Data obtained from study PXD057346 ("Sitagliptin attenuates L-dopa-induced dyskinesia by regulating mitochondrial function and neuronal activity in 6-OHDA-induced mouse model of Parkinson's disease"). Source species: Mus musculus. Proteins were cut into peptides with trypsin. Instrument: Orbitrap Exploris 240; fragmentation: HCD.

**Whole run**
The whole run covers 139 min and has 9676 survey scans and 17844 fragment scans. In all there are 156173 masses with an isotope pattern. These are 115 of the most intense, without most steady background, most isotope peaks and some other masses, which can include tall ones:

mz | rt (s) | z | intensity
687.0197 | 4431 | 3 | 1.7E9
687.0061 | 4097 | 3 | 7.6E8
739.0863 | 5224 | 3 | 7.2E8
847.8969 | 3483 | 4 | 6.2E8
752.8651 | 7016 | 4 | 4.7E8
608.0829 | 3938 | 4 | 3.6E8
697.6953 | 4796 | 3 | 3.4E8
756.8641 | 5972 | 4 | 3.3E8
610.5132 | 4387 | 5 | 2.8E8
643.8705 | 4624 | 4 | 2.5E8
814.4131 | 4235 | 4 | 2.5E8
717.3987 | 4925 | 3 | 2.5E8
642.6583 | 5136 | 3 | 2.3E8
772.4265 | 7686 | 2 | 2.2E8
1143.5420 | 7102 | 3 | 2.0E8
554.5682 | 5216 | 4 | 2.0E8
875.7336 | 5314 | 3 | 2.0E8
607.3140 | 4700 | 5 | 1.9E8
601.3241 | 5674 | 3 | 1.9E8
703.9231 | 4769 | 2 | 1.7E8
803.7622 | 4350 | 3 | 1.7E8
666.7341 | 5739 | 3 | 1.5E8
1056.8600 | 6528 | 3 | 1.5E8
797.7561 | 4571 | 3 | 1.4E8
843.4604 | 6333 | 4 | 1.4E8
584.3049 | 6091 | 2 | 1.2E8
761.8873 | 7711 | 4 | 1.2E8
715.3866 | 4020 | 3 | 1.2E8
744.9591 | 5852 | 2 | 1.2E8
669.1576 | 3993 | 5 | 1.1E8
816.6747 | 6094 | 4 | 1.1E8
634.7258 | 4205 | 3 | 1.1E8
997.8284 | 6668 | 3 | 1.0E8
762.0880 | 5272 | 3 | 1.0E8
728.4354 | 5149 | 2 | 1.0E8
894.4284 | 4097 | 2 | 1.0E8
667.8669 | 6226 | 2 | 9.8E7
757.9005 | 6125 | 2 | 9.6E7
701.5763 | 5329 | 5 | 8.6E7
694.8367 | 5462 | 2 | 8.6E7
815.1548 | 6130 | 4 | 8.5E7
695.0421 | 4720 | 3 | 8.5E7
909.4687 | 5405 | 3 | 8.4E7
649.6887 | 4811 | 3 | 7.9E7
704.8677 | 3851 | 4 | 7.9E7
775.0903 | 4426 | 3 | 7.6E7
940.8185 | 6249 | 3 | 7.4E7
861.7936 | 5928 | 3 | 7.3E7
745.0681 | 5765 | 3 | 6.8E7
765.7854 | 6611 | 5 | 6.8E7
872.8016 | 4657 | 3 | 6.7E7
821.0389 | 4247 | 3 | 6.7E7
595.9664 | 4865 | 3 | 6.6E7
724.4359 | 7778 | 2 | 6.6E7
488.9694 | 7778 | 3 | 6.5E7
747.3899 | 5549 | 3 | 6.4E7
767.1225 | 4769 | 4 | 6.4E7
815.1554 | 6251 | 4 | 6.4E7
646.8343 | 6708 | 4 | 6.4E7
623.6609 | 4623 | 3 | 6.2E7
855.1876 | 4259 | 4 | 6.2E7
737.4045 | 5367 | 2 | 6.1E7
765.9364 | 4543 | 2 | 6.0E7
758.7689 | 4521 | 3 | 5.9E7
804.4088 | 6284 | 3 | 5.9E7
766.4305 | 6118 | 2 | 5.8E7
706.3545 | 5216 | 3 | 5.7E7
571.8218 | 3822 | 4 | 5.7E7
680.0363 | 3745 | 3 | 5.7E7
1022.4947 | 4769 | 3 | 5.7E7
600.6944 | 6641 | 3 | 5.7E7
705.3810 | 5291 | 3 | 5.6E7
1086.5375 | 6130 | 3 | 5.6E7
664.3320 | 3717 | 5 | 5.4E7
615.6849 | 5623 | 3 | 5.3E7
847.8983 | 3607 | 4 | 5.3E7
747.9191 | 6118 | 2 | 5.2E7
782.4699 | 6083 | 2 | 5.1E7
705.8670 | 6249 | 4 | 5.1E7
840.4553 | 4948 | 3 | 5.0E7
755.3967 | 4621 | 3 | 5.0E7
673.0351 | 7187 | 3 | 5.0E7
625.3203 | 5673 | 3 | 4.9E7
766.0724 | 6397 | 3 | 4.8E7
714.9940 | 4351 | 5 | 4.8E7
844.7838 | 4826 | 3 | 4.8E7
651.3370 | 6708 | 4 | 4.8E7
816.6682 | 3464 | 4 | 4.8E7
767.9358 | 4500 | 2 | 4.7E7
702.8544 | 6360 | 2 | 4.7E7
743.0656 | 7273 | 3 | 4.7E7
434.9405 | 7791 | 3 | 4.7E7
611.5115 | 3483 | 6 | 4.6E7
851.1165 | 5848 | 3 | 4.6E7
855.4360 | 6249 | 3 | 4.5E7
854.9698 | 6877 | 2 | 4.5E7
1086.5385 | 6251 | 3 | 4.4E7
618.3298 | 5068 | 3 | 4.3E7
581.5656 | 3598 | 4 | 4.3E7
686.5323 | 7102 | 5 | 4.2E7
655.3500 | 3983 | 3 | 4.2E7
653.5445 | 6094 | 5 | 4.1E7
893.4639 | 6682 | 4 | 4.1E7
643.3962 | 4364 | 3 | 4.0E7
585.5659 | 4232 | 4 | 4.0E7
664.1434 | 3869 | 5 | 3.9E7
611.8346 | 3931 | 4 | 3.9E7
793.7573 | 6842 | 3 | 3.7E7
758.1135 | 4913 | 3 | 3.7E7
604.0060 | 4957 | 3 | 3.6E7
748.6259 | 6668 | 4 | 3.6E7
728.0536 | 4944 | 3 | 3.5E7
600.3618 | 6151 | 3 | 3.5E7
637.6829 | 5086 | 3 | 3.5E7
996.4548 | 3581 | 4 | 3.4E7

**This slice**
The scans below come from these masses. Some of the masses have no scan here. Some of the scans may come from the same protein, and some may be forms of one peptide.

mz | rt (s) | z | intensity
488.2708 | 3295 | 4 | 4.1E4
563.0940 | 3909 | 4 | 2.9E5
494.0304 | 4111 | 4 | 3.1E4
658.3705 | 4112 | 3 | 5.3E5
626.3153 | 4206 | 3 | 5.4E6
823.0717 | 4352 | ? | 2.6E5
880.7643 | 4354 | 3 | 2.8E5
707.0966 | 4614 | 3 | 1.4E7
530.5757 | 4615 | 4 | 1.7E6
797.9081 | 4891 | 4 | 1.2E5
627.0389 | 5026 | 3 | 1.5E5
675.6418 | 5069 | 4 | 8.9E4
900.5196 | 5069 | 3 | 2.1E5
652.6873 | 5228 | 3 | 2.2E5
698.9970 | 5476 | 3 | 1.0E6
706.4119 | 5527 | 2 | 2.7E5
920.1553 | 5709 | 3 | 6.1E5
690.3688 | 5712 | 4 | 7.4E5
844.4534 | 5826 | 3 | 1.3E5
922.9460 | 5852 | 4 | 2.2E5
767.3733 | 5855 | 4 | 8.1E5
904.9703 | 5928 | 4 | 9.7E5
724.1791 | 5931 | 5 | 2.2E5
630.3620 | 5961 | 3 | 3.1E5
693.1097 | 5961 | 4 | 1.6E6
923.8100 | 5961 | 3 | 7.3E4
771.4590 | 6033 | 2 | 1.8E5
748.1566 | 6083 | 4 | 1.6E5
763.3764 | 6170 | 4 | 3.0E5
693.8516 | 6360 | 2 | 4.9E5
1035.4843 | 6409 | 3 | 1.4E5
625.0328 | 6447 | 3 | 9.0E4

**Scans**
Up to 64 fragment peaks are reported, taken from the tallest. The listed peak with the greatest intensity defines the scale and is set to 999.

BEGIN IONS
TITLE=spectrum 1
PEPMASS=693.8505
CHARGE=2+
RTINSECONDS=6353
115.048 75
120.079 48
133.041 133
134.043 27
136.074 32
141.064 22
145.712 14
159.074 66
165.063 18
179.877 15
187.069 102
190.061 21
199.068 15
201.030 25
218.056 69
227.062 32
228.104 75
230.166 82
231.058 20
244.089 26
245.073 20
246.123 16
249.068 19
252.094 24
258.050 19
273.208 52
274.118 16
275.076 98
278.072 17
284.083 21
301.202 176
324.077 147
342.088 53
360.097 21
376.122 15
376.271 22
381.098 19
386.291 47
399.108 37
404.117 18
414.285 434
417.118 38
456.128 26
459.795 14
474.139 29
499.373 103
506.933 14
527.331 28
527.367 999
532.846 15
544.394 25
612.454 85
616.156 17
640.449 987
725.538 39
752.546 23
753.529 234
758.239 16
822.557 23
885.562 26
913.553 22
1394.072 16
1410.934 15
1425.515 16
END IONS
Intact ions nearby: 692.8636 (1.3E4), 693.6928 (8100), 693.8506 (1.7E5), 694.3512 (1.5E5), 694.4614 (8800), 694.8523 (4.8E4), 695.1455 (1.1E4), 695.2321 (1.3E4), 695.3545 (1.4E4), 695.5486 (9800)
Putative peptide: (tmt)-ALLLLC(cam)GGE(-h2o)DD
Certainty: fair
Runners-up: (tmt)-ALLLLC(cam)GGED(-h2o)D [speculative]
Peak labels (best match):
y1 +D: 134.04
y2 +D: 249.07
y3 +E(-h2o): 360.10
y4 +G: 417.12
y5 +G: 474.14
b1 +(tmt)-A: 301.20
b2 +L: 414.29
b3 +L: 527.37
b4 +L: 640.45
b5 +L: 753.53
b6 +C(cam): 913.55
y2-18: 231.06
y3-18: 342.09
y4-18: 399.11
y5-18: 456.13
y6-18: 616.16
a1: 273.21
a2: 386.29
a3: 499.37
a4: 612.45
a5: 725.54
a6: 885.56
int(GG): 115.05
int(C(cam)G-28): 190.06
int(E(-h2o)D-28): 199.07
int(C(cam)G): 218.06
int(E(-h2o)D): 227.06
int(LC(cam)-28): 246.12
int(LC(cam)): 274.12
int(C(cam)GG): 275.08
int(GE(-h2o)D): 284.08
immonium C(cam): 133.04
intact tag: 230.17

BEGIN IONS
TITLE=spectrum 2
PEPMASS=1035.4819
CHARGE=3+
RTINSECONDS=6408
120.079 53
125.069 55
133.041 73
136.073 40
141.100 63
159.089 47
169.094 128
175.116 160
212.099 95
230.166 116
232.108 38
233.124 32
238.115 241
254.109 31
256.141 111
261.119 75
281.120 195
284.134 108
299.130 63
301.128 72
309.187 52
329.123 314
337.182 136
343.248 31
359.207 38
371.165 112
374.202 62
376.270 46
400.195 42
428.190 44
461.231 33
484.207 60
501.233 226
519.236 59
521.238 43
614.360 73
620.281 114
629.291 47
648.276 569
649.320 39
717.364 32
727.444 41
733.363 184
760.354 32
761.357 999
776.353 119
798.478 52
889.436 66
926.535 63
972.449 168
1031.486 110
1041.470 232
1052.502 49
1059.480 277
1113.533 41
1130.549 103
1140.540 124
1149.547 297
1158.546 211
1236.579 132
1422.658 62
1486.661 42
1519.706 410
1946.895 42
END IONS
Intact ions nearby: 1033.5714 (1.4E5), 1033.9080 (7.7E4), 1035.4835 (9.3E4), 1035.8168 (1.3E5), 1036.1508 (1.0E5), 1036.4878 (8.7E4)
Putative peptide: (tmt)-EC(cam)ELPNSVPAC(cam)VPWSPYLFQPNDR
Certainty: firm
Peak labels:
y1 +R: 175.12
y4 +PND: 501.23
y5 +Q: 629.29
y6 +F: 776.35
y7 +L: 889.44
y8 +Y: 1052.50
y9 +P: 1149.55
y10 +S: 1236.58
y11 +W: 1422.66
y12 +P: 1519.71
y12^2+: 760.35
y16: 1946.90
b1 +(tmt)-E: 359.21
b2 +C(cam): 519.24
b3 +E: 648.28
b4 +L: 761.36
b6 +PN: 972.45
b7 +S: 1059.48
b8 +V: 1158.55
b11 +PAC(cam): 1486.66
y4-17: 484.21
b7-18: 1041.47
b8-18: 1140.54
a3: 620.28
a4: 733.36
a7: 1031.49
a8: 1130.55
int(PA-28): 141.10
int(PA): 169.09
int(PN): 212.10
int(PY-28): 233.12
int(PW-28): 256.14
int(PY): 261.12
int(PNS-18): 281.12
int(PW): 284.13
int(PNS): 299.13
int(PAC(cam)): 329.12
int(PWS): 371.17
int(PYL): 374.20
int(VPAC(cam)): 428.19
int(SPYL): 461.23
int(PYLFQ): 649.32
immonium F: 120.08
immonium C(cam): 133.04
immonium Y: 136.07
immonium W: 159.09
intact tag: 230.17

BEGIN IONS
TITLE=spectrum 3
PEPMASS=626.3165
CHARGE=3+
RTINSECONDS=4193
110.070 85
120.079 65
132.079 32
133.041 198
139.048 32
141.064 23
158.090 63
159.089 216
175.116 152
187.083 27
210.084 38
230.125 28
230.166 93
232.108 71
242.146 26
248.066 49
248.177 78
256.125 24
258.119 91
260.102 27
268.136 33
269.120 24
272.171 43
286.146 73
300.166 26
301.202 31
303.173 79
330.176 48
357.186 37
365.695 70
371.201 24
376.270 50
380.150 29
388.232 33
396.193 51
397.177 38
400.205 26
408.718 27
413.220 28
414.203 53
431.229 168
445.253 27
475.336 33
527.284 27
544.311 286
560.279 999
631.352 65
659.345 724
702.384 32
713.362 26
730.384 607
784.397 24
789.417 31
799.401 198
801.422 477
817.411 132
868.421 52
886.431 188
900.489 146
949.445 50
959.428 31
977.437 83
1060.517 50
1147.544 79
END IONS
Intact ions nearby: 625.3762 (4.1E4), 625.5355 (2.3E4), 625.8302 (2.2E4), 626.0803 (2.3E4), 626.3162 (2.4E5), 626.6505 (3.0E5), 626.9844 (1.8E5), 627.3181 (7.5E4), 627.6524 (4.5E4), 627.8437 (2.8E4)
Putative peptide: (tmt)-ASGDVASC(cam)VAWLQQR
Certainty: firm
Peak labels:
y1 +R: 175.12
y2 +Q: 303.17
y3 +Q: 431.23
y4 +L: 544.31
y5^2+ +W: 365.70
y6 +A: 801.42
y7 +V: 900.49
y8 +C(cam): 1060.52
b1 +(tmt)-A: 301.20
b2 +S: 388.23
b3 +G: 445.25
b4 +D: 560.28
b5 +V: 659.35
b6 +A: 730.38
b7 +S: 817.41
b8 +C(cam): 977.44
b10 +VA: 1147.54
y1-17: 158.09
y2-17: 286.15
y3-18: 413.22
y3-17: 414.20
y4-17: 527.28
y5-17: 713.36
y5-17^2+: 357.19
y6-17: 784.40
b7-18: 799.40
b8-18: 959.43
a5: 631.35
a6: 702.38
a7: 789.42
a8: 949.45
int(AW-28): 230.13
int(C(cam)V-28): 232.11
int(LQ): 242.15
int(SC(cam)): 248.07
int(AW): 258.12
int(C(cam)V): 260.10
int(WL-28): 272.17
int(WL): 300.17
int(AWL): 371.20
immonium C(cam): 133.04
immonium W: 159.09
intact tag: 230.17

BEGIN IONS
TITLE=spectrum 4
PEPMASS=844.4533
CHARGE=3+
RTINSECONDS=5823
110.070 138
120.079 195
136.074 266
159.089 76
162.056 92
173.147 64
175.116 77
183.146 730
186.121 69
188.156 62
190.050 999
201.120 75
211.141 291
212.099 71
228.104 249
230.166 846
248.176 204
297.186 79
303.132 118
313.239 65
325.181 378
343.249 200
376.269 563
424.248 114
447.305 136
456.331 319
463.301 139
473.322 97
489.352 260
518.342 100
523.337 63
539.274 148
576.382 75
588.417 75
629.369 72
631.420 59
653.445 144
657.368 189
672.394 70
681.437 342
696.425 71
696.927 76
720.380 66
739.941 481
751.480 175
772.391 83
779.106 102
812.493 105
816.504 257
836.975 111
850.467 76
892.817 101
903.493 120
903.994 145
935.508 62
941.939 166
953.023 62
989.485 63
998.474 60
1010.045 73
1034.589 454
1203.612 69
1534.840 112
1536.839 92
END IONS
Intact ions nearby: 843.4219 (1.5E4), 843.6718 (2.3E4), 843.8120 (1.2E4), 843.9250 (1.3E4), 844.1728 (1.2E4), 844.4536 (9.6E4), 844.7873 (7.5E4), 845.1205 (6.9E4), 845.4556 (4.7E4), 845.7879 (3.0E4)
Putative peptide: (ac)-M(ox)LPINVDPDSK(tmt)PGEYVLK(tmt)
Certainty: firm
Peak labels:
y1 +K(tmt): 376.27
y2 +L: 489.35
y3 +V: 588.42
y4 +Y: 751.48
y7 +PGE: 1034.59
y8^2+ +K(tmt): 696.43
y9^2+ +S: 739.94
y12^2+ +DPD: 903.49
y13^2+ +V: 953.02
y14^2+ +N: 1010.05
b1 +(ac)-M(ox): 190.05
b2 +L: 303.13
y11-18^2+: 836.98
a1: 162.06
int(PIN): 325.18
int(PINV): 424.25
int(PINVD): 539.27
int(PDSK(tmt)): 657.37
immonium Y: 136.07
intact tag: 230.17
y8^2+ isotope: 696.93
y12^2+ isotope: 903.99

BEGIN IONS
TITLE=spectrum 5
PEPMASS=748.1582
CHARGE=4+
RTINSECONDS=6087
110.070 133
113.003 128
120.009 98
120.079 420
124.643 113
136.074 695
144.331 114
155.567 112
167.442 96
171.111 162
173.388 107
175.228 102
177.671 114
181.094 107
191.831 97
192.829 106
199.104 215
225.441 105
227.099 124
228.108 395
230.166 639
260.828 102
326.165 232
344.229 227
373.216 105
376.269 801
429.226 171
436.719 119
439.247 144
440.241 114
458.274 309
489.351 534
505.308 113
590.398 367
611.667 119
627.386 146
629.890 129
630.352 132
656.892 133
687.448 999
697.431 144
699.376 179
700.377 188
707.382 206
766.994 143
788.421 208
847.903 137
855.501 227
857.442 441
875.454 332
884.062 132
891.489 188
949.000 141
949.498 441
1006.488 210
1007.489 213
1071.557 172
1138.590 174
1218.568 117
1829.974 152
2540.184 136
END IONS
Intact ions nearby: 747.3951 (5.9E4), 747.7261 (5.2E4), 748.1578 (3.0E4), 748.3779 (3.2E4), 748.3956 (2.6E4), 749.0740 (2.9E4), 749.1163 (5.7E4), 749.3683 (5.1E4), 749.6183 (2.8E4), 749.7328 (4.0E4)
Putative peptide: (tmt)-IDATSASMLASK(tmt)FDVSGYPTIK(tmt)
Certainty: good
Peak labels:
y1 +K(tmt): 376.27
y2 +I: 489.35
y3 +T: 590.40
y4 +P: 687.45
y4^2+: 344.23
b2 +(tmt)-ID: 458.27
b4 +AT: 630.35
b6 +SA: 788.42
b7 +S: 875.45
b8 +M: 1006.49
b13^2+: 891.49
b14^2+ +D: 949.00
b5-18: 699.38
b7-18: 857.44
int(PT-28): 171.11
int(PT-18): 181.09
int(PT): 199.10
int(SK(tmt)FD): 707.38
immonium F: 120.08
immonium Y: 136.07
intact tag: 230.17
b8 isotope: 1007.49

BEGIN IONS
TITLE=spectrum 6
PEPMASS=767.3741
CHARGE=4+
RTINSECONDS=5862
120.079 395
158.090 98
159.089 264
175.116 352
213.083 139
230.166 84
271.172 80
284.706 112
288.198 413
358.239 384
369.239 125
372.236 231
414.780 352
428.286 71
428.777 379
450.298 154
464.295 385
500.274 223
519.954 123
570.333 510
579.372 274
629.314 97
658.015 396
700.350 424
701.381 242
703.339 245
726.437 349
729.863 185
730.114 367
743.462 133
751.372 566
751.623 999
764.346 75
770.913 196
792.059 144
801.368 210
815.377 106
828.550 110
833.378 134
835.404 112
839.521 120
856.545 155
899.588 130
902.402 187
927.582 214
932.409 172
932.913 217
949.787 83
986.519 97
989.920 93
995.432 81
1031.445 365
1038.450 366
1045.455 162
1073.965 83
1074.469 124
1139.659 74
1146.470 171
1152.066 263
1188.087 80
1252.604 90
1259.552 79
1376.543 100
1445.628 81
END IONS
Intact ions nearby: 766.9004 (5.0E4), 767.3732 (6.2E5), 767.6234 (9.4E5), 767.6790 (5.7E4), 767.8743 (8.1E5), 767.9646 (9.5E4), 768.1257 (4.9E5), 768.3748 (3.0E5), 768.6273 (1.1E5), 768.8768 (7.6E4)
Putative peptide: (tmt)-RPLFLAPDFDRWLDESDAEM(ox)ELR
Certainty: firm
Peak labels:
y1 +R: 175.12
y2 +L: 288.20
y6: 764.35
b4: 743.46
b4^2+: 372.24
b5 +L: 856.55
b5^2+: 428.78
b6 +A: 927.58
b6^2+: 464.30
b8 +PD: 1139.66
b8^2+: 570.33
b10^2+ +FD: 701.38
b11^3+ +R: 519.95
b14^2+ +WLD: 986.52
b14^3+: 658.02
b17^2+ +ESD: 1152.07
b18^3+ +A: 792.06
y1-17: 158.09
y2-17: 271.17
y4-64: 500.27
y5-64: 629.31
y6-64: 700.35
y7-64: 815.38
y8-64: 902.40
y9-64: 1031.45
y10-64: 1146.47
y11-64: 1259.55
y12-64: 1445.63
b3-17: 579.37
b4-17: 726.44
b5-17: 839.52
b11-17^2+: 770.91
a5: 828.55
a6: 899.59
precursor-64^4+: 751.37
int(PD): 213.08
immonium F: 120.08
immonium W: 159.09
intact tag: 230.17
precursor-64^4+ isotope: 751.62

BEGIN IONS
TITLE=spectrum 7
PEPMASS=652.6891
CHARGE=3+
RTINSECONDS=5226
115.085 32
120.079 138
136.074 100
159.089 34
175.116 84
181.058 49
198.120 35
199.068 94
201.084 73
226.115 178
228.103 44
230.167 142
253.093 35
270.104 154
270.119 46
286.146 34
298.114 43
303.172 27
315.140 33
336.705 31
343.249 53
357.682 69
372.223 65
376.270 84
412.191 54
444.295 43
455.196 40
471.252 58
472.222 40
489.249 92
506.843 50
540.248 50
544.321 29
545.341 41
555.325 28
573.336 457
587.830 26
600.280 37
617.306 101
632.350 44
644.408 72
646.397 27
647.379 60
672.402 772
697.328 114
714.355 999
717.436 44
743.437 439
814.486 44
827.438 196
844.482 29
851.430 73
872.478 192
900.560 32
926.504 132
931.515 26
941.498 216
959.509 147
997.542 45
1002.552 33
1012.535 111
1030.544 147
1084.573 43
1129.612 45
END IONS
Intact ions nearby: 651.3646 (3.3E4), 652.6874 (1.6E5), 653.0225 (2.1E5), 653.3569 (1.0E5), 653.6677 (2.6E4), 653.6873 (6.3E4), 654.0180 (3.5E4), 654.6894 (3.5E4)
Putative peptide: (tmt)-LTEVAESAVIPQWQR
Certainty: firm
Peak labels:
y1 +R: 175.12
y2 +Q: 303.17
y3 +W: 489.25
y4 +Q: 617.31
y5 +P: 714.36
y5^2+: 357.68
y6 +I: 827.44
y7 +V: 926.50
y8 +A: 997.54
y9 +S: 1084.57
b1 +(tmt)-L: 343.25
b2 +T: 444.30
b3 +E: 573.34
b4 +V: 672.40
b5 +A: 743.44
b6 +E: 872.48
b7 +S: 959.51
b8 +A: 1030.54
b9 +V: 1129.61
y2-17: 286.15
y3-17: 472.22
y4-17: 600.28
y5-17: 697.33
b3-18: 555.33
b7-18: 941.50
b8-18: 1012.54
a3: 545.34
a4: 644.41
a6: 844.48
a7: 931.52
a8: 1002.55
int(PQ-28): 198.12
int(AE): 201.08
int(PQ): 226.12
int(QW): 315.14
int(PQW): 412.19
int(PQWQ): 540.25
immonium W: 159.09
intact tag: 230.17

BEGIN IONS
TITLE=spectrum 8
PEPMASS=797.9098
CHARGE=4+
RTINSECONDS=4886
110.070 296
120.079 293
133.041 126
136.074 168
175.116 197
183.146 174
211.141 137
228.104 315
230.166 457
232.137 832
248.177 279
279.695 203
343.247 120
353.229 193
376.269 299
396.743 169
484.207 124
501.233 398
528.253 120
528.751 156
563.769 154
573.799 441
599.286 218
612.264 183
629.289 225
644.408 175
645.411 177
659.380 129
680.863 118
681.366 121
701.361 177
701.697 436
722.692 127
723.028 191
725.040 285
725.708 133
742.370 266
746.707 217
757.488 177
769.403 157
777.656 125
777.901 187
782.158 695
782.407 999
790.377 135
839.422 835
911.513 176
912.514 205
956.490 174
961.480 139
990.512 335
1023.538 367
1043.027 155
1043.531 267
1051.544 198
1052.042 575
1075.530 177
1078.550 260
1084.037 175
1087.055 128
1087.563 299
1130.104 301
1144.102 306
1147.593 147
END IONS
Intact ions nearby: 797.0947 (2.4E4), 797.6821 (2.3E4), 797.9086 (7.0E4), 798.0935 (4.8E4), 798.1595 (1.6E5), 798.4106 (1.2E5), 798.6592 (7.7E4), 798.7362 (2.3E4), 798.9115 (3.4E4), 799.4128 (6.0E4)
Putative peptide: (tmt)-LRSFSM(ox)QDLTLIRDEDALPLQGPDGR
Certainty: good
Peak labels:
y1 +R: 175.12
y2 +G: 232.14
y5 +GPD: 501.23
y6 +Q: 629.29
y7 +L: 742.37
y8 +P: 839.42
y10 +AL: 1023.54
y21^3+: 790.38
b1 +(tmt)-L: 343.25
b11^2+: 769.40
b16^3+: 722.69
y5-17: 484.21
y6-17: 612.26
immonium F: 120.08
intact tag: 230.17
b16^3+ isotope: 723.03

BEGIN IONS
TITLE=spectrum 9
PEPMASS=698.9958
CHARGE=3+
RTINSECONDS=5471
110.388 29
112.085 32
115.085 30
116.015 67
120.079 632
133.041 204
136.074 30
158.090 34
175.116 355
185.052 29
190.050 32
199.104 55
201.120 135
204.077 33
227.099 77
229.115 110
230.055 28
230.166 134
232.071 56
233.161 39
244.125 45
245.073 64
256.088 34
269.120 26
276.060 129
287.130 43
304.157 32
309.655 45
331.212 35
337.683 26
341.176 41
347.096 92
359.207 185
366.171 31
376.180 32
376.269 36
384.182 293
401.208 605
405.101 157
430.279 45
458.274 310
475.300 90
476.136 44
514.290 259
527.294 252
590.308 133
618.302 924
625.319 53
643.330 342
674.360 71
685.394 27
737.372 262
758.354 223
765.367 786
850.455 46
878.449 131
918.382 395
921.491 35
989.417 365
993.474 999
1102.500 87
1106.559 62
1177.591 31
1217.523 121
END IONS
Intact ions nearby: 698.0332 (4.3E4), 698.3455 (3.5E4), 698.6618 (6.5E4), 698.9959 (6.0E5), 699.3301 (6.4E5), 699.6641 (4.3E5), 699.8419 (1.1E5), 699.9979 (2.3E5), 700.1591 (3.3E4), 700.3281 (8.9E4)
Putative peptide: (tmt)-EVC(cam)FIDIAC(cam)DEIPER
Certainty: firm
Peak labels:
y1 +R: 175.12
y2 +E: 304.16
y3 +P: 401.21
y4 +I: 514.29
y5 +E: 643.33
y6 +D: 758.35
y7 +C(cam): 918.38
y8 +A: 989.42
y9 +I: 1102.50
y10 +D: 1217.52
b1 +(tmt)-E: 359.21
b2 +V: 458.27
b3 +C(cam): 618.30
b4 +F: 765.37
b5 +I: 878.45
b6 +D: 993.47
b7 +I: 1106.56
b8 +A: 1177.59
y1-17: 158.09
y2-17: 287.13
y3-17: 384.18
y5-18: 625.32
a1: 331.21
a2: 430.28
a3: 590.31
a4: 737.37
a5: 850.46
int(PE-28): 199.10
int(ID-28): 201.12
int(AC(cam)-28): 204.08
int(PE): 227.10
int(ID): 229.12
int(AC(cam)): 232.07
int(DE): 245.07
int(C(cam)D): 276.06
int(AC(cam)D): 347.10
int(FID): 376.18
int(C(cam)DE): 405.10
int(AC(cam)DE): 476.14
immonium R-17: 112.09
immonium F: 120.08
immonium C(cam): 133.04
intact tag: 230.17

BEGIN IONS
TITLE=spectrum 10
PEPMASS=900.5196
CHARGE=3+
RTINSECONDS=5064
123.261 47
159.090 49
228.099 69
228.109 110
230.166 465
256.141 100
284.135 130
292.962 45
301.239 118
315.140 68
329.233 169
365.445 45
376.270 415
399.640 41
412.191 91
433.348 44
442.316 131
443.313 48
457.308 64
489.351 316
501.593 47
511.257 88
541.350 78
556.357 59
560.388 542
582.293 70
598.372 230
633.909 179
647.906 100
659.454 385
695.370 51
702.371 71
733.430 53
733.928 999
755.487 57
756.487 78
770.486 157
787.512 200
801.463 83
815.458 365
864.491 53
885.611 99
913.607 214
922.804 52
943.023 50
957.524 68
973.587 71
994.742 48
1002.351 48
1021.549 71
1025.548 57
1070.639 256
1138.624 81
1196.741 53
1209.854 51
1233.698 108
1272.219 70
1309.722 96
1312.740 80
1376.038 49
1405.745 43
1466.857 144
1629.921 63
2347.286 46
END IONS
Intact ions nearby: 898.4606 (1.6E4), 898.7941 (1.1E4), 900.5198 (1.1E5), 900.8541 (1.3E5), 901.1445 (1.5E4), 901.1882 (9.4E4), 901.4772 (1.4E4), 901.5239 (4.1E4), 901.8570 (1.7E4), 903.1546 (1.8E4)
Putative peptide: (tmt)-VIGGK(tmt)PANVGDYPWQVAIK(tmt)
Certainty: firm
Peak labels:
y1 +K(tmt): 376.27
y2 +I: 489.35
y3 +A: 560.39
y4 +V: 659.45
y5 +Q: 787.51
y6 +W: 973.59
y7 +P: 1070.64
y8 +Y: 1233.70
y10 +GD: 1405.75
b1 +(tmt)-V: 329.23
b2 +I: 442.32
b4 +GG: 556.36
b5 +K(tmt): 913.61
b5^2+: 457.31
b7^2+ +PA: 541.35
b8^2+ +N: 598.37
b9^2+ +V: 647.91
b11 +GD: 1466.86
b11^2+: 733.93
b12 +Y: 1629.92
b12^2+: 815.46
y5-17: 770.49
a1: 301.24
a5: 885.61
int(PW-28): 256.14
int(PW): 284.14
int(WQ): 315.14
int(PWQ): 412.19
int(PWQV): 511.26
int(PWQVA): 582.29
immonium W: 159.09
intact tag: 230.17

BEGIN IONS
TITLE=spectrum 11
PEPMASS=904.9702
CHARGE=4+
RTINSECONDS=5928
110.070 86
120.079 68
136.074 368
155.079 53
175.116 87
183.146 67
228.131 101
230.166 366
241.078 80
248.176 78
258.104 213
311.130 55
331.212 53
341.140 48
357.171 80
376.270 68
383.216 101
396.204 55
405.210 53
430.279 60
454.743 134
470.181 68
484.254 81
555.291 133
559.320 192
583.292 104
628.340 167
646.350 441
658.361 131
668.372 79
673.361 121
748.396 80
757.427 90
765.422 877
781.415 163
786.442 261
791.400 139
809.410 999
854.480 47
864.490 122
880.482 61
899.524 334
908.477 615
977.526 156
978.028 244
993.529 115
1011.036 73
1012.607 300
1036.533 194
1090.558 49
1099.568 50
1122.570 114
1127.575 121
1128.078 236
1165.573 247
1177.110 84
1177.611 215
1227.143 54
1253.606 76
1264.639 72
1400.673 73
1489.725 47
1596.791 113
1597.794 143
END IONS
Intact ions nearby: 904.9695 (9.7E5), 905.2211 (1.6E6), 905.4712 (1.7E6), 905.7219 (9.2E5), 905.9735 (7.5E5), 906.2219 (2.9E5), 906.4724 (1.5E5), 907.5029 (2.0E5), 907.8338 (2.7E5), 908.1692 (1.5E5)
Putative peptide: (tmt)-TVESYVQEVVGQDK(tmt)PVFMEEVPLAHTAR
Certainty: firm
Peak labels:
y1 +R: 175.12
y4 +HTA: 484.25
y5 +A: 555.29
y6 +L: 668.37
y7 +P: 765.42
y7^2+: 383.22
y8 +V: 864.49
y9 +E: 993.53
y10 +E: 1122.57
y11 +M: 1253.61
y12 +F: 1400.67
y14 +PV: 1596.79
y15^2+ +K(tmt): 977.53
y18^2+ +GQD: 1127.58
y19^2+ +V: 1177.11
b1 +(tmt)-T: 331.21
b2 +V: 430.28
b3 +E: 559.32
b4 +S: 646.35
b5 +Y: 809.41
b6 +V: 908.48
b7 +Q: 1036.53
b8 +E: 1165.57
b9 +V: 1264.64
b14^2+: 1011.04
y7-17: 748.40
y17-17^2+: 1090.56
b4-18: 628.34
b5-18: 791.40
a5: 781.42
a6: 880.48
int(VQ): 228.13
int(QE): 258.10
int(VQE): 357.17
int(GQDK(tmt)): 658.36
immonium H: 110.07
immonium F: 120.08
immonium Y: 136.07
intact tag: 230.17
y15^2+ isotope: 978.03
y18^2+ isotope: 1128.08
y19^2+ isotope: 1177.61
y14 isotope: 1597.79

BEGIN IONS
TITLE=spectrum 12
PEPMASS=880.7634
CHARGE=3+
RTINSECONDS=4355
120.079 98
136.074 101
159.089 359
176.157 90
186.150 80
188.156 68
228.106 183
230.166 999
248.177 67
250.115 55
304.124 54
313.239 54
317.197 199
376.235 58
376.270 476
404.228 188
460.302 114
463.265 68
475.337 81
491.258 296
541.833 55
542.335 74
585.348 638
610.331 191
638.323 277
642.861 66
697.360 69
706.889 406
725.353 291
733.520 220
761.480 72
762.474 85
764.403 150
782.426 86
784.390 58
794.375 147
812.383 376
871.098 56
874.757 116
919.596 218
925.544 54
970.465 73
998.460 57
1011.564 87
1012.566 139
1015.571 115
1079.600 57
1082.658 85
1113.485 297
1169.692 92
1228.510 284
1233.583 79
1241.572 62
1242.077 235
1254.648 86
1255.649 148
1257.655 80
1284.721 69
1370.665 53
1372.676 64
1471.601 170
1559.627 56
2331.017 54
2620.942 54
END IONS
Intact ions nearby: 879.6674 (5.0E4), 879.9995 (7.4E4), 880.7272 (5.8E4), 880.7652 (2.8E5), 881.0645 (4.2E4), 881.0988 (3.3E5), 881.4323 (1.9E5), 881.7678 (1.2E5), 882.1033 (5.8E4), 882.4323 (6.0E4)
Putative peptide: (tmt)-SSSFSSWDDGADSYWK(tmt)K(tmt)
Certainty: firm
Peak labels:
y1 +K(tmt): 376.27
y2 +K(tmt): 733.52
y3 +W: 919.60
y3^2+: 460.30
y4 +Y: 1082.66
y4^2+: 541.83
y5 +S: 1169.69
y5^2+: 585.35
y6 +D: 1284.72
y6^2+: 642.86
y8^2+ +GA: 706.89
y9^2+ +D: 764.40
b1 +(tmt)-S: 317.20
b2 +S: 404.23
b3 +S: 491.26
b4 +F: 638.32
b5 +S: 725.35
b6 +S: 812.38
b7 +W: 998.46
b8 +D: 1113.49
b9 +D: 1228.51
b12 +GAD: 1471.60
b6-18: 794.38
a2: 376.24
a3: 463.27
a4: 610.33
a5: 697.36
a6: 784.39
a7: 970.47
precursor-18^3+: 874.76
immonium F: 120.08
immonium Y: 136.07
immonium W: 159.09
intact tag: 230.17
y4^2+ isotope: 542.34

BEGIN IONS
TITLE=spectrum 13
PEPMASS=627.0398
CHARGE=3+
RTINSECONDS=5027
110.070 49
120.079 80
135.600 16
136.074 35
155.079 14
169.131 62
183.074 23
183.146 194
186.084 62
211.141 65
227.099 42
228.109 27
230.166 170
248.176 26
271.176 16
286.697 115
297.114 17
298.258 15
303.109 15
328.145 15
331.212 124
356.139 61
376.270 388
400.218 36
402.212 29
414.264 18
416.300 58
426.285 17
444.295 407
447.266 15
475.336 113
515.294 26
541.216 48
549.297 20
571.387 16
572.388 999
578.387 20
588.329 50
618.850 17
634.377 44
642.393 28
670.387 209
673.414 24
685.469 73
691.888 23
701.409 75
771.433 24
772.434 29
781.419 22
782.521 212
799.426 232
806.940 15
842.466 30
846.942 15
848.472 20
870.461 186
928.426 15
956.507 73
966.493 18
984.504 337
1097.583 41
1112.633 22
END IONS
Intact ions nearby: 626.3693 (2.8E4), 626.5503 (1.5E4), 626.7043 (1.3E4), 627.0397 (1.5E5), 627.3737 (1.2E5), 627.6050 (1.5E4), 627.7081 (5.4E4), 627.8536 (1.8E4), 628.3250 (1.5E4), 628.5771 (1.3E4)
Putative peptide: (tmt)-TIPEEANIPIPVK(tmt)
Certainty: firm
Peak labels:
y1 +K(tmt): 376.27
y2 +V: 475.34
y3 +P: 572.39
y3^2+: 286.70
y4 +I: 685.47
y5 +P: 782.52
b1 +(tmt)-T: 331.21
b2 +I: 444.30
b4 +PE: 670.39
b5 +E: 799.43
b6 +A: 870.46
b7 +N: 984.50
b8 +I: 1097.58
b2-18: 426.29
b5-18: 781.42
b7-18: 966.49
a2: 416.30
a4: 642.39
a5: 771.43
a6: 842.47
a7: 956.51
int(IP-28): 183.15
int(AN): 186.08
int(IP): 211.14
int(PE): 227.10
int(PEE): 356.14
int(PEEAN): 541.22
intact tag: 230.17

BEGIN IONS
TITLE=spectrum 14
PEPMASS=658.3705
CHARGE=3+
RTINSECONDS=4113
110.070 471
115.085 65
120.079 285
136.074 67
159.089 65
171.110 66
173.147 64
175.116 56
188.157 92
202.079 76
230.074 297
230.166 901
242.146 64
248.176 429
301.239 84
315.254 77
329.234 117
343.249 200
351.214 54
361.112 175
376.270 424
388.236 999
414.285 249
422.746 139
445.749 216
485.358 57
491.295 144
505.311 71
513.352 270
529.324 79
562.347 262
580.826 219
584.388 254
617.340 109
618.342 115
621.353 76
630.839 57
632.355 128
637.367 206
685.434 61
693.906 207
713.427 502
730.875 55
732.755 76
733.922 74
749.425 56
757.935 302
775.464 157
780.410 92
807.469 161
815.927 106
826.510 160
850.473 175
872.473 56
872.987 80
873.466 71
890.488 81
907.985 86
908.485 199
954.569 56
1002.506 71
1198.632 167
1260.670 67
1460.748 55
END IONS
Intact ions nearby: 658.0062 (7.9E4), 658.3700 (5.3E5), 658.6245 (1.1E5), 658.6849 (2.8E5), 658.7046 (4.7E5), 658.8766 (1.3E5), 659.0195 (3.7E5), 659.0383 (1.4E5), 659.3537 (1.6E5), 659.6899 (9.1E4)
Putative peptide: (tmt)-LAVAELQEN(deam)GRWK(tmt)
Certainty: firm
Peak labels:
y1 +K(tmt): 376.27
y2 +W: 562.35
y4 +GR: 775.46
y4^2+: 388.24
y5 +N(deam): 890.49
y5^2+: 445.75
y8 +LQE: 1260.67
y8^2+: 630.84
y10 +AE: 1460.75
y10^2+: 730.88
y11^2+ +V: 780.41
y12^2+ +A: 815.93
b1 +(tmt)-L: 343.25
b2 +A: 414.29
b3 +V: 513.35
b4 +A: 584.39
b5 +E: 713.43
b6 +L: 826.51
b7 +Q: 954.57
b9 +EN(deam): 1198.63
y3-17^2+: 351.21
y5-17: 873.47
y6-17: 1002.51
a1: 315.25
a3: 485.36
a5: 685.43
int(AV): 171.11
int(LQ): 242.15
immonium W: 159.09
intact tag: 230.17

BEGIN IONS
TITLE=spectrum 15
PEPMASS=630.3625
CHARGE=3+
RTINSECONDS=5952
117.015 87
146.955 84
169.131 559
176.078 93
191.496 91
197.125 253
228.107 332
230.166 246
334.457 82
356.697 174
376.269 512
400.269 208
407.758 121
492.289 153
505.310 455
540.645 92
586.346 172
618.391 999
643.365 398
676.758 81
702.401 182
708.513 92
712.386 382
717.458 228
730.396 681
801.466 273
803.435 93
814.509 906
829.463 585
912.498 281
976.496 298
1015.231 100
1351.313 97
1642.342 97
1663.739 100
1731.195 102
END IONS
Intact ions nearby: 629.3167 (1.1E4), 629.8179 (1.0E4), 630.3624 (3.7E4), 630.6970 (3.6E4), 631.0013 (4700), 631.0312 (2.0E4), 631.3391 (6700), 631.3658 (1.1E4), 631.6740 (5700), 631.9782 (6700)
Putative peptide: (tmt)-GLWGSVM(ox)VPVLEK(tmt)
Certainty: firm
Peak labels:
y1 +K(tmt): 376.27
y2 +E: 505.31
y3 +L: 618.39
y4 +V: 717.46
y5 +P: 814.51
y5^2+: 407.76
b2 +(tmt)-GL: 400.27
b3 +W: 586.35
b4 +G: 643.37
b5 +S: 730.40
b6 +V: 829.46
b7 +M(ox): 976.50
b5-18: 712.39
b7-64: 912.50
a5: 702.40
a6: 801.47
int(VP-28): 169.13
int(VP): 197.13
intact tag: 230.17

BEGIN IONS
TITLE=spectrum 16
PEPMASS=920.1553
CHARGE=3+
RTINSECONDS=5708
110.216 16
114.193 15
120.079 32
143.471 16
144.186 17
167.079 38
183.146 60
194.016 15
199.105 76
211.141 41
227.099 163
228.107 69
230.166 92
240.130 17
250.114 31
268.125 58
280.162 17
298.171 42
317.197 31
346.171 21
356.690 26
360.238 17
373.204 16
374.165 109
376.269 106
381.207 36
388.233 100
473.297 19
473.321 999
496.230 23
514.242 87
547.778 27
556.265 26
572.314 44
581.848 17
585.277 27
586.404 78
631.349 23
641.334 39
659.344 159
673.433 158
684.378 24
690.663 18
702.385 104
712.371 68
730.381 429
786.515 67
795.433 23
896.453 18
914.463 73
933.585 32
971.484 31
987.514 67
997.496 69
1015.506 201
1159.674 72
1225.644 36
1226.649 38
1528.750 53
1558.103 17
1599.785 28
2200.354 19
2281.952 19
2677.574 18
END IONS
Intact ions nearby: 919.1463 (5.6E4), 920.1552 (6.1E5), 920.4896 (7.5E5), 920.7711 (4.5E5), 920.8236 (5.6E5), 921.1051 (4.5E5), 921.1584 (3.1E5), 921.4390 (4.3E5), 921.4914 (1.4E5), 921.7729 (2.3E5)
Putative peptide: (tmt)-SAPSSAPSTPLSTDAPEFLSIPK(tmt)
Certainty: firm
Peak labels:
y1 +K(tmt): 376.27
y2 +P: 473.32
y3 +I: 586.40
y4 +S: 673.43
y5 +L: 786.52
y6 +F: 933.59
y8 +PE: 1159.67
b1 +(tmt)-S: 317.20
b2 +A: 388.23
b4 +PS: 572.31
b5 +S: 659.34
b6 +A: 730.38
b8 +PS: 914.46
b9 +T: 1015.51
b11 +PL: 1225.64
b14 +STD: 1528.75
b15 +A: 1599.79
b5-18: 641.33
b6-18: 712.37
b8-18: 896.45
b9-18: 997.50
a2: 360.24
a5: 631.35
a6: 702.39
a9: 987.51
int(PL-28): 183.15
int(TP): 199.11
int(PL): 211.14
int(PE): 227.10
int(PLS-18): 280.16
int(PLS): 298.17
int(PEF): 374.17
int(PLSTD): 514.24
int(PLSTDA): 585.28
immonium F: 120.08
intact tag: 230.17
b11 isotope: 1226.65

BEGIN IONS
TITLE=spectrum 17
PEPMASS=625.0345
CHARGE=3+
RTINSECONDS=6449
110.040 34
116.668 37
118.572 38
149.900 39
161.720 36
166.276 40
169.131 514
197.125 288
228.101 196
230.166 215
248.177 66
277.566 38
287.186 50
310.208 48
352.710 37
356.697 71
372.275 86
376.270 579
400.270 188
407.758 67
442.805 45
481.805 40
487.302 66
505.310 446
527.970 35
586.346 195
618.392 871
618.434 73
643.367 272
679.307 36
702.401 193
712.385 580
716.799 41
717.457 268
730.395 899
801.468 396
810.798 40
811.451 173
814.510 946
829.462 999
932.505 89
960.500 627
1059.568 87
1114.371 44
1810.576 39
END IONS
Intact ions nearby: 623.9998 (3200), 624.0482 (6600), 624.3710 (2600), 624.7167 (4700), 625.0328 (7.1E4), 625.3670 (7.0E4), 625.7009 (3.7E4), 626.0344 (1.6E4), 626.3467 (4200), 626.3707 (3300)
Relative to scan 15, this peptide measures about 15.98 Da lighter. The peaks in common include scan 15's b5, b6, y1, y2, y3, y4, y5 and y5^2+. Moved by the same mass: that scan's b7 to 960.50.
Putative peptide: (tmt)-GLWGSVMVPVLEK(tmt)
Certainty: good
Peak labels:
y1 +K(tmt): 376.27
y2 +E: 505.31
y3 +L: 618.39
y4 +V: 717.46
y5 +P: 814.51
y5^2+: 407.76
b1 +(tmt)-G: 287.19
b2 +L: 400.27
b3 +W: 586.35
b4 +G: 643.37
b5 +S: 730.40
b6 +V: 829.46
b7 +M: 960.50
b8 +V: 1059.57
y2-18: 487.30
b5-18: 712.39
b6-18: 811.45
a2: 372.28
a5: 702.40
a6: 801.47
a7: 932.51
int(VP-28): 169.13
int(VP): 197.13
int(PVL): 310.21
intact tag: 230.17

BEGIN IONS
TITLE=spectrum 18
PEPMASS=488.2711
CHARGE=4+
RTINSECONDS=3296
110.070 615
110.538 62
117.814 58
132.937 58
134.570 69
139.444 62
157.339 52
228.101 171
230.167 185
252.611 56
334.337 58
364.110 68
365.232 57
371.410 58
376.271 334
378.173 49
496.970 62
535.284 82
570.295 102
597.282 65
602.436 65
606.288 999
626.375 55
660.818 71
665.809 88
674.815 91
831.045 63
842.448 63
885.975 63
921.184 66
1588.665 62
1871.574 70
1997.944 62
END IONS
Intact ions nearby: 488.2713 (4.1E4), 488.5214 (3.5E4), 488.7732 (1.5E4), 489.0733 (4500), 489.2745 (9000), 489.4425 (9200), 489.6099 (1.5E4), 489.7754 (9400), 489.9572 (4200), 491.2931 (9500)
Putative peptide: no peptide assigned

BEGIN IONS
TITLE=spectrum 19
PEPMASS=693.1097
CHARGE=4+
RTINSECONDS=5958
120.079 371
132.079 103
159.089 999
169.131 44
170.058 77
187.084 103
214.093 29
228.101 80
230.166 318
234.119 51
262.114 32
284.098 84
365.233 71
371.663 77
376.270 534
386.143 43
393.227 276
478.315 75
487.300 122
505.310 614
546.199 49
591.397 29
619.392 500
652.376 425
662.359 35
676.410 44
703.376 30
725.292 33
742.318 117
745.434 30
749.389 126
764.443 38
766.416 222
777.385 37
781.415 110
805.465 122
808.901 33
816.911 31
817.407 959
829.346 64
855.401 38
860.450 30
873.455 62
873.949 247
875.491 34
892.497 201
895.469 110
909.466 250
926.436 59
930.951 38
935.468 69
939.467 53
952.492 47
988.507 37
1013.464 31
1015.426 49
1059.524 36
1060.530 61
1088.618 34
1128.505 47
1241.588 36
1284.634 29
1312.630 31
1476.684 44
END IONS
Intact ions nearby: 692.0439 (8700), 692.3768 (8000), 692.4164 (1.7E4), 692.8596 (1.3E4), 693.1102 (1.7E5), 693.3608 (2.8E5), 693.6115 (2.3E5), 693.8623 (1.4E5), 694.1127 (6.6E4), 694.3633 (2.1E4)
Putative peptide: (tmt)-YIIWSPVC(cam)RNDIAWNFEK(tmt)
Certainty: firm
Peak labels:
y1 +K(tmt): 376.27
y2 +E: 505.31
y3 +F: 652.38
y4 +N: 766.42
y5 +W: 952.49
y13^2+: 939.47
b1 +(tmt)-Y: 393.23
b3 +II: 619.39
b4 +W: 805.47
b5 +S: 892.50
b7 +PV: 1088.62
b11^2+: 817.41
b12^2+ +I: 873.95
b13^2+ +A: 909.47
b15^2+ +WN: 1059.52
y2-18: 487.30
y4-17: 749.39
y5-17: 935.47
y13-17^2+: 930.95
b11-17^2+: 808.90
a1: 365.23
a2: 478.32
a3: 591.40
int(NF-28): 234.12
int(NF): 262.11
int(C(cam)RND): 546.20
int(PVC(cam)RND): 742.32
immonium F: 120.08
immonium W: 159.09
intact tag: 230.17

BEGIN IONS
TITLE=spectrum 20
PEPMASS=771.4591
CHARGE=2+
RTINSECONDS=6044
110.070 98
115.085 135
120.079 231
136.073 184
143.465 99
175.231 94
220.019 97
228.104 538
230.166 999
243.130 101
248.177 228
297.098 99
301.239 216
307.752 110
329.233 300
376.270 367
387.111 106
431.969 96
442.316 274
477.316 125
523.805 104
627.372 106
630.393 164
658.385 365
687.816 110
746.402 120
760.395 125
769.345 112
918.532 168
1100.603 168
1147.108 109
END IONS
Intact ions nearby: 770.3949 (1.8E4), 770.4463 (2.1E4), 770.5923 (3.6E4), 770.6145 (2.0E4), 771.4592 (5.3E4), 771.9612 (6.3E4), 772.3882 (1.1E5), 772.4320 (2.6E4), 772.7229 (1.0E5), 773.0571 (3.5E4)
Putative peptide: (tmt)-VISELFFTK(tmt)
Certainty: firm
Peak labels:
y1 +K(tmt): 376.27
y2 +T: 477.32
y7: 1100.60
b1 +(tmt)-V: 329.23
b2 +I: 442.32
b4 +SE: 658.39
b6 +LF: 918.53
a1: 301.24
a4: 630.39
immonium F: 120.08
intact tag: 230.17

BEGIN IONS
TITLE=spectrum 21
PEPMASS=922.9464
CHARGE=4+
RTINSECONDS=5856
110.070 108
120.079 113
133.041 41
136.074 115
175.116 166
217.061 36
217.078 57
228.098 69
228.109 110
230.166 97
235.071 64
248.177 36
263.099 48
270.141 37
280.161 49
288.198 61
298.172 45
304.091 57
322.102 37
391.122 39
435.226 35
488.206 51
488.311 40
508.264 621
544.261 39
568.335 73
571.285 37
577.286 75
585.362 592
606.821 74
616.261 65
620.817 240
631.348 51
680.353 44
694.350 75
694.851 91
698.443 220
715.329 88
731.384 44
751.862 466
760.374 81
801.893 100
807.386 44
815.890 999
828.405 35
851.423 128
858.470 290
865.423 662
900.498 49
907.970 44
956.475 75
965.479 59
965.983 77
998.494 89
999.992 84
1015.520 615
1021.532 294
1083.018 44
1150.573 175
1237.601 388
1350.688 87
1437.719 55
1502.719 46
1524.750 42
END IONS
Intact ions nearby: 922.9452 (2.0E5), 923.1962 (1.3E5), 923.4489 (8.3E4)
Putative peptide: (tmt)-SLQRGEDPQFDQVISSM(ox)SSLSEYC(cam)LPSILR with an M+1 precursor
Certainty: firm
Peak labels:
y1 +R: 175.12
y2 +L: 288.20
y4 +SI: 488.31
y5 +P: 585.36
y6 +L: 698.44
y7 +C(cam): 858.47
y8 +Y: 1021.53
y9 +E: 1150.57
y10 +S: 1237.60
y11 +L: 1350.69
y12 +S: 1437.72
y13 +S: 1524.75
b6: 900.50
b7 +D: 1015.52
b7^2+: 508.26
b9^2+ +PQ: 620.82
b10^2+ +F: 694.35
b11 +D: 1502.72
b11^2+: 751.86
b12^2+ +Q: 815.89
b13^2+ +V: 865.42
b15^2+ +IS: 965.48
y5-17: 568.34
b7-17: 998.49
b15-18^2+: 956.48
b16-18^2+: 999.99
int(SM(ox)-18): 217.06
int(SE): 217.08
int(SM(ox)): 235.07
int(FD): 263.10
int(LPS-18): 280.16
int(LPS): 298.17
int(SSM(ox)-18): 304.09
int(SSM(ox)): 322.10
int(DPQF): 488.21
int(PQFDQ): 616.26
int(PQFDQV): 715.33
immonium F: 120.08
immonium C(cam): 133.04
immonium Y: 136.07
intact tag: 230.17
b10^2+ isotope: 694.85
b15^2+ isotope: 965.98

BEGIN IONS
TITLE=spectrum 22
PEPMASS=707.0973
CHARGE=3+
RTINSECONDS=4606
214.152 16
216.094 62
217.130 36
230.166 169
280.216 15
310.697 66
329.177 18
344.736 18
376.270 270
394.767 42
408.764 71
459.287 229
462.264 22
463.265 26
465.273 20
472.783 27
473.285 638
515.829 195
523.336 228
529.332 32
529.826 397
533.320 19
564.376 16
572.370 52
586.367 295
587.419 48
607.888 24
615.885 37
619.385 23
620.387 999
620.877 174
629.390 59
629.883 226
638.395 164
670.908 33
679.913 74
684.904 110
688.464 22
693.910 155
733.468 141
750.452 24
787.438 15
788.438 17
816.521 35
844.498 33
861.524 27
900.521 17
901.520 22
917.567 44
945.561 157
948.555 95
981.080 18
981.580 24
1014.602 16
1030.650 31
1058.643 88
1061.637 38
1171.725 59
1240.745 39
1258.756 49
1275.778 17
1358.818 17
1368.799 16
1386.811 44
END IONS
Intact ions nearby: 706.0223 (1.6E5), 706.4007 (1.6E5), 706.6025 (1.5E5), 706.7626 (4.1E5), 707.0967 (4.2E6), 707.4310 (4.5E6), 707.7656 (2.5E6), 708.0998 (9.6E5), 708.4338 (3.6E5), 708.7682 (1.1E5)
Putative peptide: (tmt)-K(tmt)TQEILSQLPFK(tmt)
Certainty: firm
Peak labels:
y1 +K(tmt): 376.27
y2 +F: 523.34
y3 +P: 620.39
y3^2+: 310.70
y4 +L: 733.47
y5 +Q: 861.52
y6 +S: 948.56
y7 +L: 1061.64
b1 +(tmt)-K(tmt): 587.42
b2 +T: 688.46
b2^2+: 344.74
b3 +Q: 816.52
b3^2+: 408.76
b4 +E: 945.56
b4^2+: 473.29
b5 +I: 1058.64
b5^2+: 529.83
b6 +L: 1171.73
b6^2+: 586.37
b7 +S: 1258.76
b7^2+: 629.88
b8 +Q: 1386.81
b8^2+: 693.91
b9^2+ +L: 750.45
y5-17: 844.50
b7-18: 1240.75
b7-18^2+: 620.88
b8-18: 1368.80
b8-18^2+: 684.90
a4: 917.57
a5: 1030.65
a8: 1358.82
int(SQ): 216.09
int(LSQ): 329.18
intact tag: 230.17

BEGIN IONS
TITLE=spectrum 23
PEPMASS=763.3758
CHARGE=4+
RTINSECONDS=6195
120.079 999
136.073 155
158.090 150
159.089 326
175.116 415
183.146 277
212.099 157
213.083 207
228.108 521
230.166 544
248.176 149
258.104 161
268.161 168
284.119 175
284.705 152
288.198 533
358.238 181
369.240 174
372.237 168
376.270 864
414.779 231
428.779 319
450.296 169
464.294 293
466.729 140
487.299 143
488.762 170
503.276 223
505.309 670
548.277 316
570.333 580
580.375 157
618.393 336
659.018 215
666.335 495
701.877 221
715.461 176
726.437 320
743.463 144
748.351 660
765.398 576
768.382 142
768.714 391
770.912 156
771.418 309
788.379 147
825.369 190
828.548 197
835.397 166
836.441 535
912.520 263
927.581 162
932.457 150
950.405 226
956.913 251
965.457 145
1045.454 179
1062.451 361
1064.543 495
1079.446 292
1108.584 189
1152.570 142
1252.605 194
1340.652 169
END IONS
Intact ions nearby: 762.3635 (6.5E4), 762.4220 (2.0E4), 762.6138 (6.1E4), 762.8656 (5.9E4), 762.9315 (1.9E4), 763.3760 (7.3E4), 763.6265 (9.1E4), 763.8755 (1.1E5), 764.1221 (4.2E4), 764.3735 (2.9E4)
Against scan 6, the neutral mass is about 15.99 Da lighter. Recurring here: that scan's b4, b4^2+, b5^2+, b6, b6^2+, b8^2+, y1 and y2. Shifted by that mass: that scan's y6 to 748.35.
Putative peptide: (tmt)-RPLFLAPDFDRWLDESDAEMELR
Certainty: good
Peak labels:
y1 +R: 175.12
y2 +L: 288.20
y4 +ME: 548.28
y6 +AE: 748.35
y8 +SD: 950.41
y9 +E: 1079.45
y13^2+: 825.37
y17^2+: 1062.45
b4: 743.46
b4^2+: 372.24
b5^2+ +L: 428.78
b6 +A: 927.58
b6^2+: 464.29
b8^2+ +PD: 570.33
b17^3+: 768.38
y1-17: 158.09
b4-17: 726.44
b11-17^2+: 770.91
int(APD): 284.12
immonium F: 120.08
immonium W: 159.09
intact tag: 230.17

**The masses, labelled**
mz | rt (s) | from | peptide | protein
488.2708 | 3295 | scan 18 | unknown | -
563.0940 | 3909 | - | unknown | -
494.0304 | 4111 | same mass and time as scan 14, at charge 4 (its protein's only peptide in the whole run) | (tmt)-LAVAELQEN(deam)GRWK(tmt) | Pgm2l1 (rests on one peptide)
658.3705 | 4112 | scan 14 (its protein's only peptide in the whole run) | (tmt)-LAVAELQEN(deam)GRWK(tmt) | Pgm2l1 (rests on one peptide)
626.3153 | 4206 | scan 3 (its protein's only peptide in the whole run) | (tmt)-ASGDVASC(cam)VAWLQQR | Spata2l (rests on one peptide)
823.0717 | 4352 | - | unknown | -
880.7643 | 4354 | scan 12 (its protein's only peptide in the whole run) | (tmt)-SSSFSSWDDGADSYWK(tmt)K(tmt) | Arfgap3 (rests on one peptide)
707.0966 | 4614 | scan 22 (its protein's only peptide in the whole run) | (tmt)-K(tmt)TQEILSQLPFK(tmt) | Glrx (rests on one peptide)
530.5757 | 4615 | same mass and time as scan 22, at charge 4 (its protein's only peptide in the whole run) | (tmt)-K(tmt)TQEILSQLPFK(tmt) | Glrx (rests on one peptide)
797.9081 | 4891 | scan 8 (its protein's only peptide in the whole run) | (tmt)-LRSFSM(ox)QDLTLIRDEDALPLQGPDGR | Reep2 (rests on one peptide)
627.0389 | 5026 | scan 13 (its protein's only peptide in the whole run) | (tmt)-TIPEEANIPIPVK(tmt) | Pam (rests on one peptide)
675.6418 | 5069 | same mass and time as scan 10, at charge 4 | (tmt)-VIGGK(tmt)PANVGDYPWQVAIK(tmt) | Cfi
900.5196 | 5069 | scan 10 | (tmt)-VIGGK(tmt)PANVGDYPWQVAIK(tmt) | Cfi
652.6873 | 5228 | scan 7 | (tmt)-LTEVAESAVIPQWQR | Aars2
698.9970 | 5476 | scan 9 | (tmt)-EVC(cam)FIDIAC(cam)DEIPER | Pitpnc1
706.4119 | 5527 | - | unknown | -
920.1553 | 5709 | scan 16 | (tmt)-SAPSSAPSTPLSTDAPEFLSIPK(tmt) | Pitpnc1
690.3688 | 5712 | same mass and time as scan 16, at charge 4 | (tmt)-SAPSSAPSTPLSTDAPEFLSIPK(tmt) | Pitpnc1
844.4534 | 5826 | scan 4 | (ac)-M(ox)LPINVDPDSK(tmt)PGEYVLK(tmt) | Fry
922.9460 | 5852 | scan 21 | (tmt)-SLQRGEDPQFDQVISSM(ox)SSLSEYC(cam)LPSILR with an M+1 precursor | Fry
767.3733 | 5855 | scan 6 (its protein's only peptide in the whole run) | (tmt)-RPLFLAPDFDRWLDESDAEM(ox)ELR | Hacd3 (rests on one peptide)
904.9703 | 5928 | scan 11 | (tmt)-TVESYVQEVVGQDK(tmt)PVFMEEVPLAHTAR | Aars2
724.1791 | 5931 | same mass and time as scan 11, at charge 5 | (tmt)-TVESYVQEVVGQDK(tmt)PVFMEEVPLAHTAR | Aars2
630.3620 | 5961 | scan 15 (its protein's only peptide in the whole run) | (tmt)-GLWGSVM(ox)VPVLEK(tmt) | Plekhg5 (rests on one peptide)
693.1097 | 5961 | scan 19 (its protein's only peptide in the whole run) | (tmt)-YIIWSPVC(cam)RNDIAWNFEK(tmt) | Gpx1 (rests on one peptide)
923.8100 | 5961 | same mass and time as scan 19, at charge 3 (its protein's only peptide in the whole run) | (tmt)-YIIWSPVC(cam)RNDIAWNFEK(tmt) | Gpx1 (rests on one peptide)
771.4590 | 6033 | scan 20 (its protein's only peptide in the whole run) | (tmt)-VISELFFTK(tmt) | Tmtc1 (rests on one peptide)
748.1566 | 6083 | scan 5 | (tmt)-IDATSASMLASK(tmt)FDVSGYPTIK(tmt) | Pdia4
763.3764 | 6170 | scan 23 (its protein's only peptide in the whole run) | (tmt)-RPLFLAPDFDRWLDESDAEMELR | Hacd3 (rests on one peptide)
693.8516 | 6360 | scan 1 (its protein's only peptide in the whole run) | (tmt)-ALLLLC(cam)GGE(-h2o)DD (site uncertain) | Anxa5 (rests on one peptide)
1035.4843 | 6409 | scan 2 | (tmt)-EC(cam)ELPNSVPAC(cam)VPWSPYLFQPNDR | Cfi
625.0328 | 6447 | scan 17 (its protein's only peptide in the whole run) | (tmt)-GLWGSVMVPVLEK(tmt) | Plekhg5 (rests on one peptide)

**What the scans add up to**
- Scans 2 and 10: 2 peptides of Complement factor I (Cfi, Q61129). These scans cover residues 361-379 and 463-486 of its 603 residues.
- Scans 4 and 21: 2 peptides of Protein furry homolog (Fry, E9Q8I9). These scans cover residues 51-68 and 97-126 of its 3020 residues.
- Scans 7 and 11: 2 peptides of Alanine--tRNA ligase, mitochondrial (Aars2, Q14CH7). These scans cover residues 674-701 and 822-836 of its 980 residues.
- Scans 9 and 16: 2 peptides of Cytoplasmic phosphatidylinositol transfer protein 1 (Pitpnc1, Q8K4R4). These scans cover residues 134-148 and 270-292 of its 332 residues.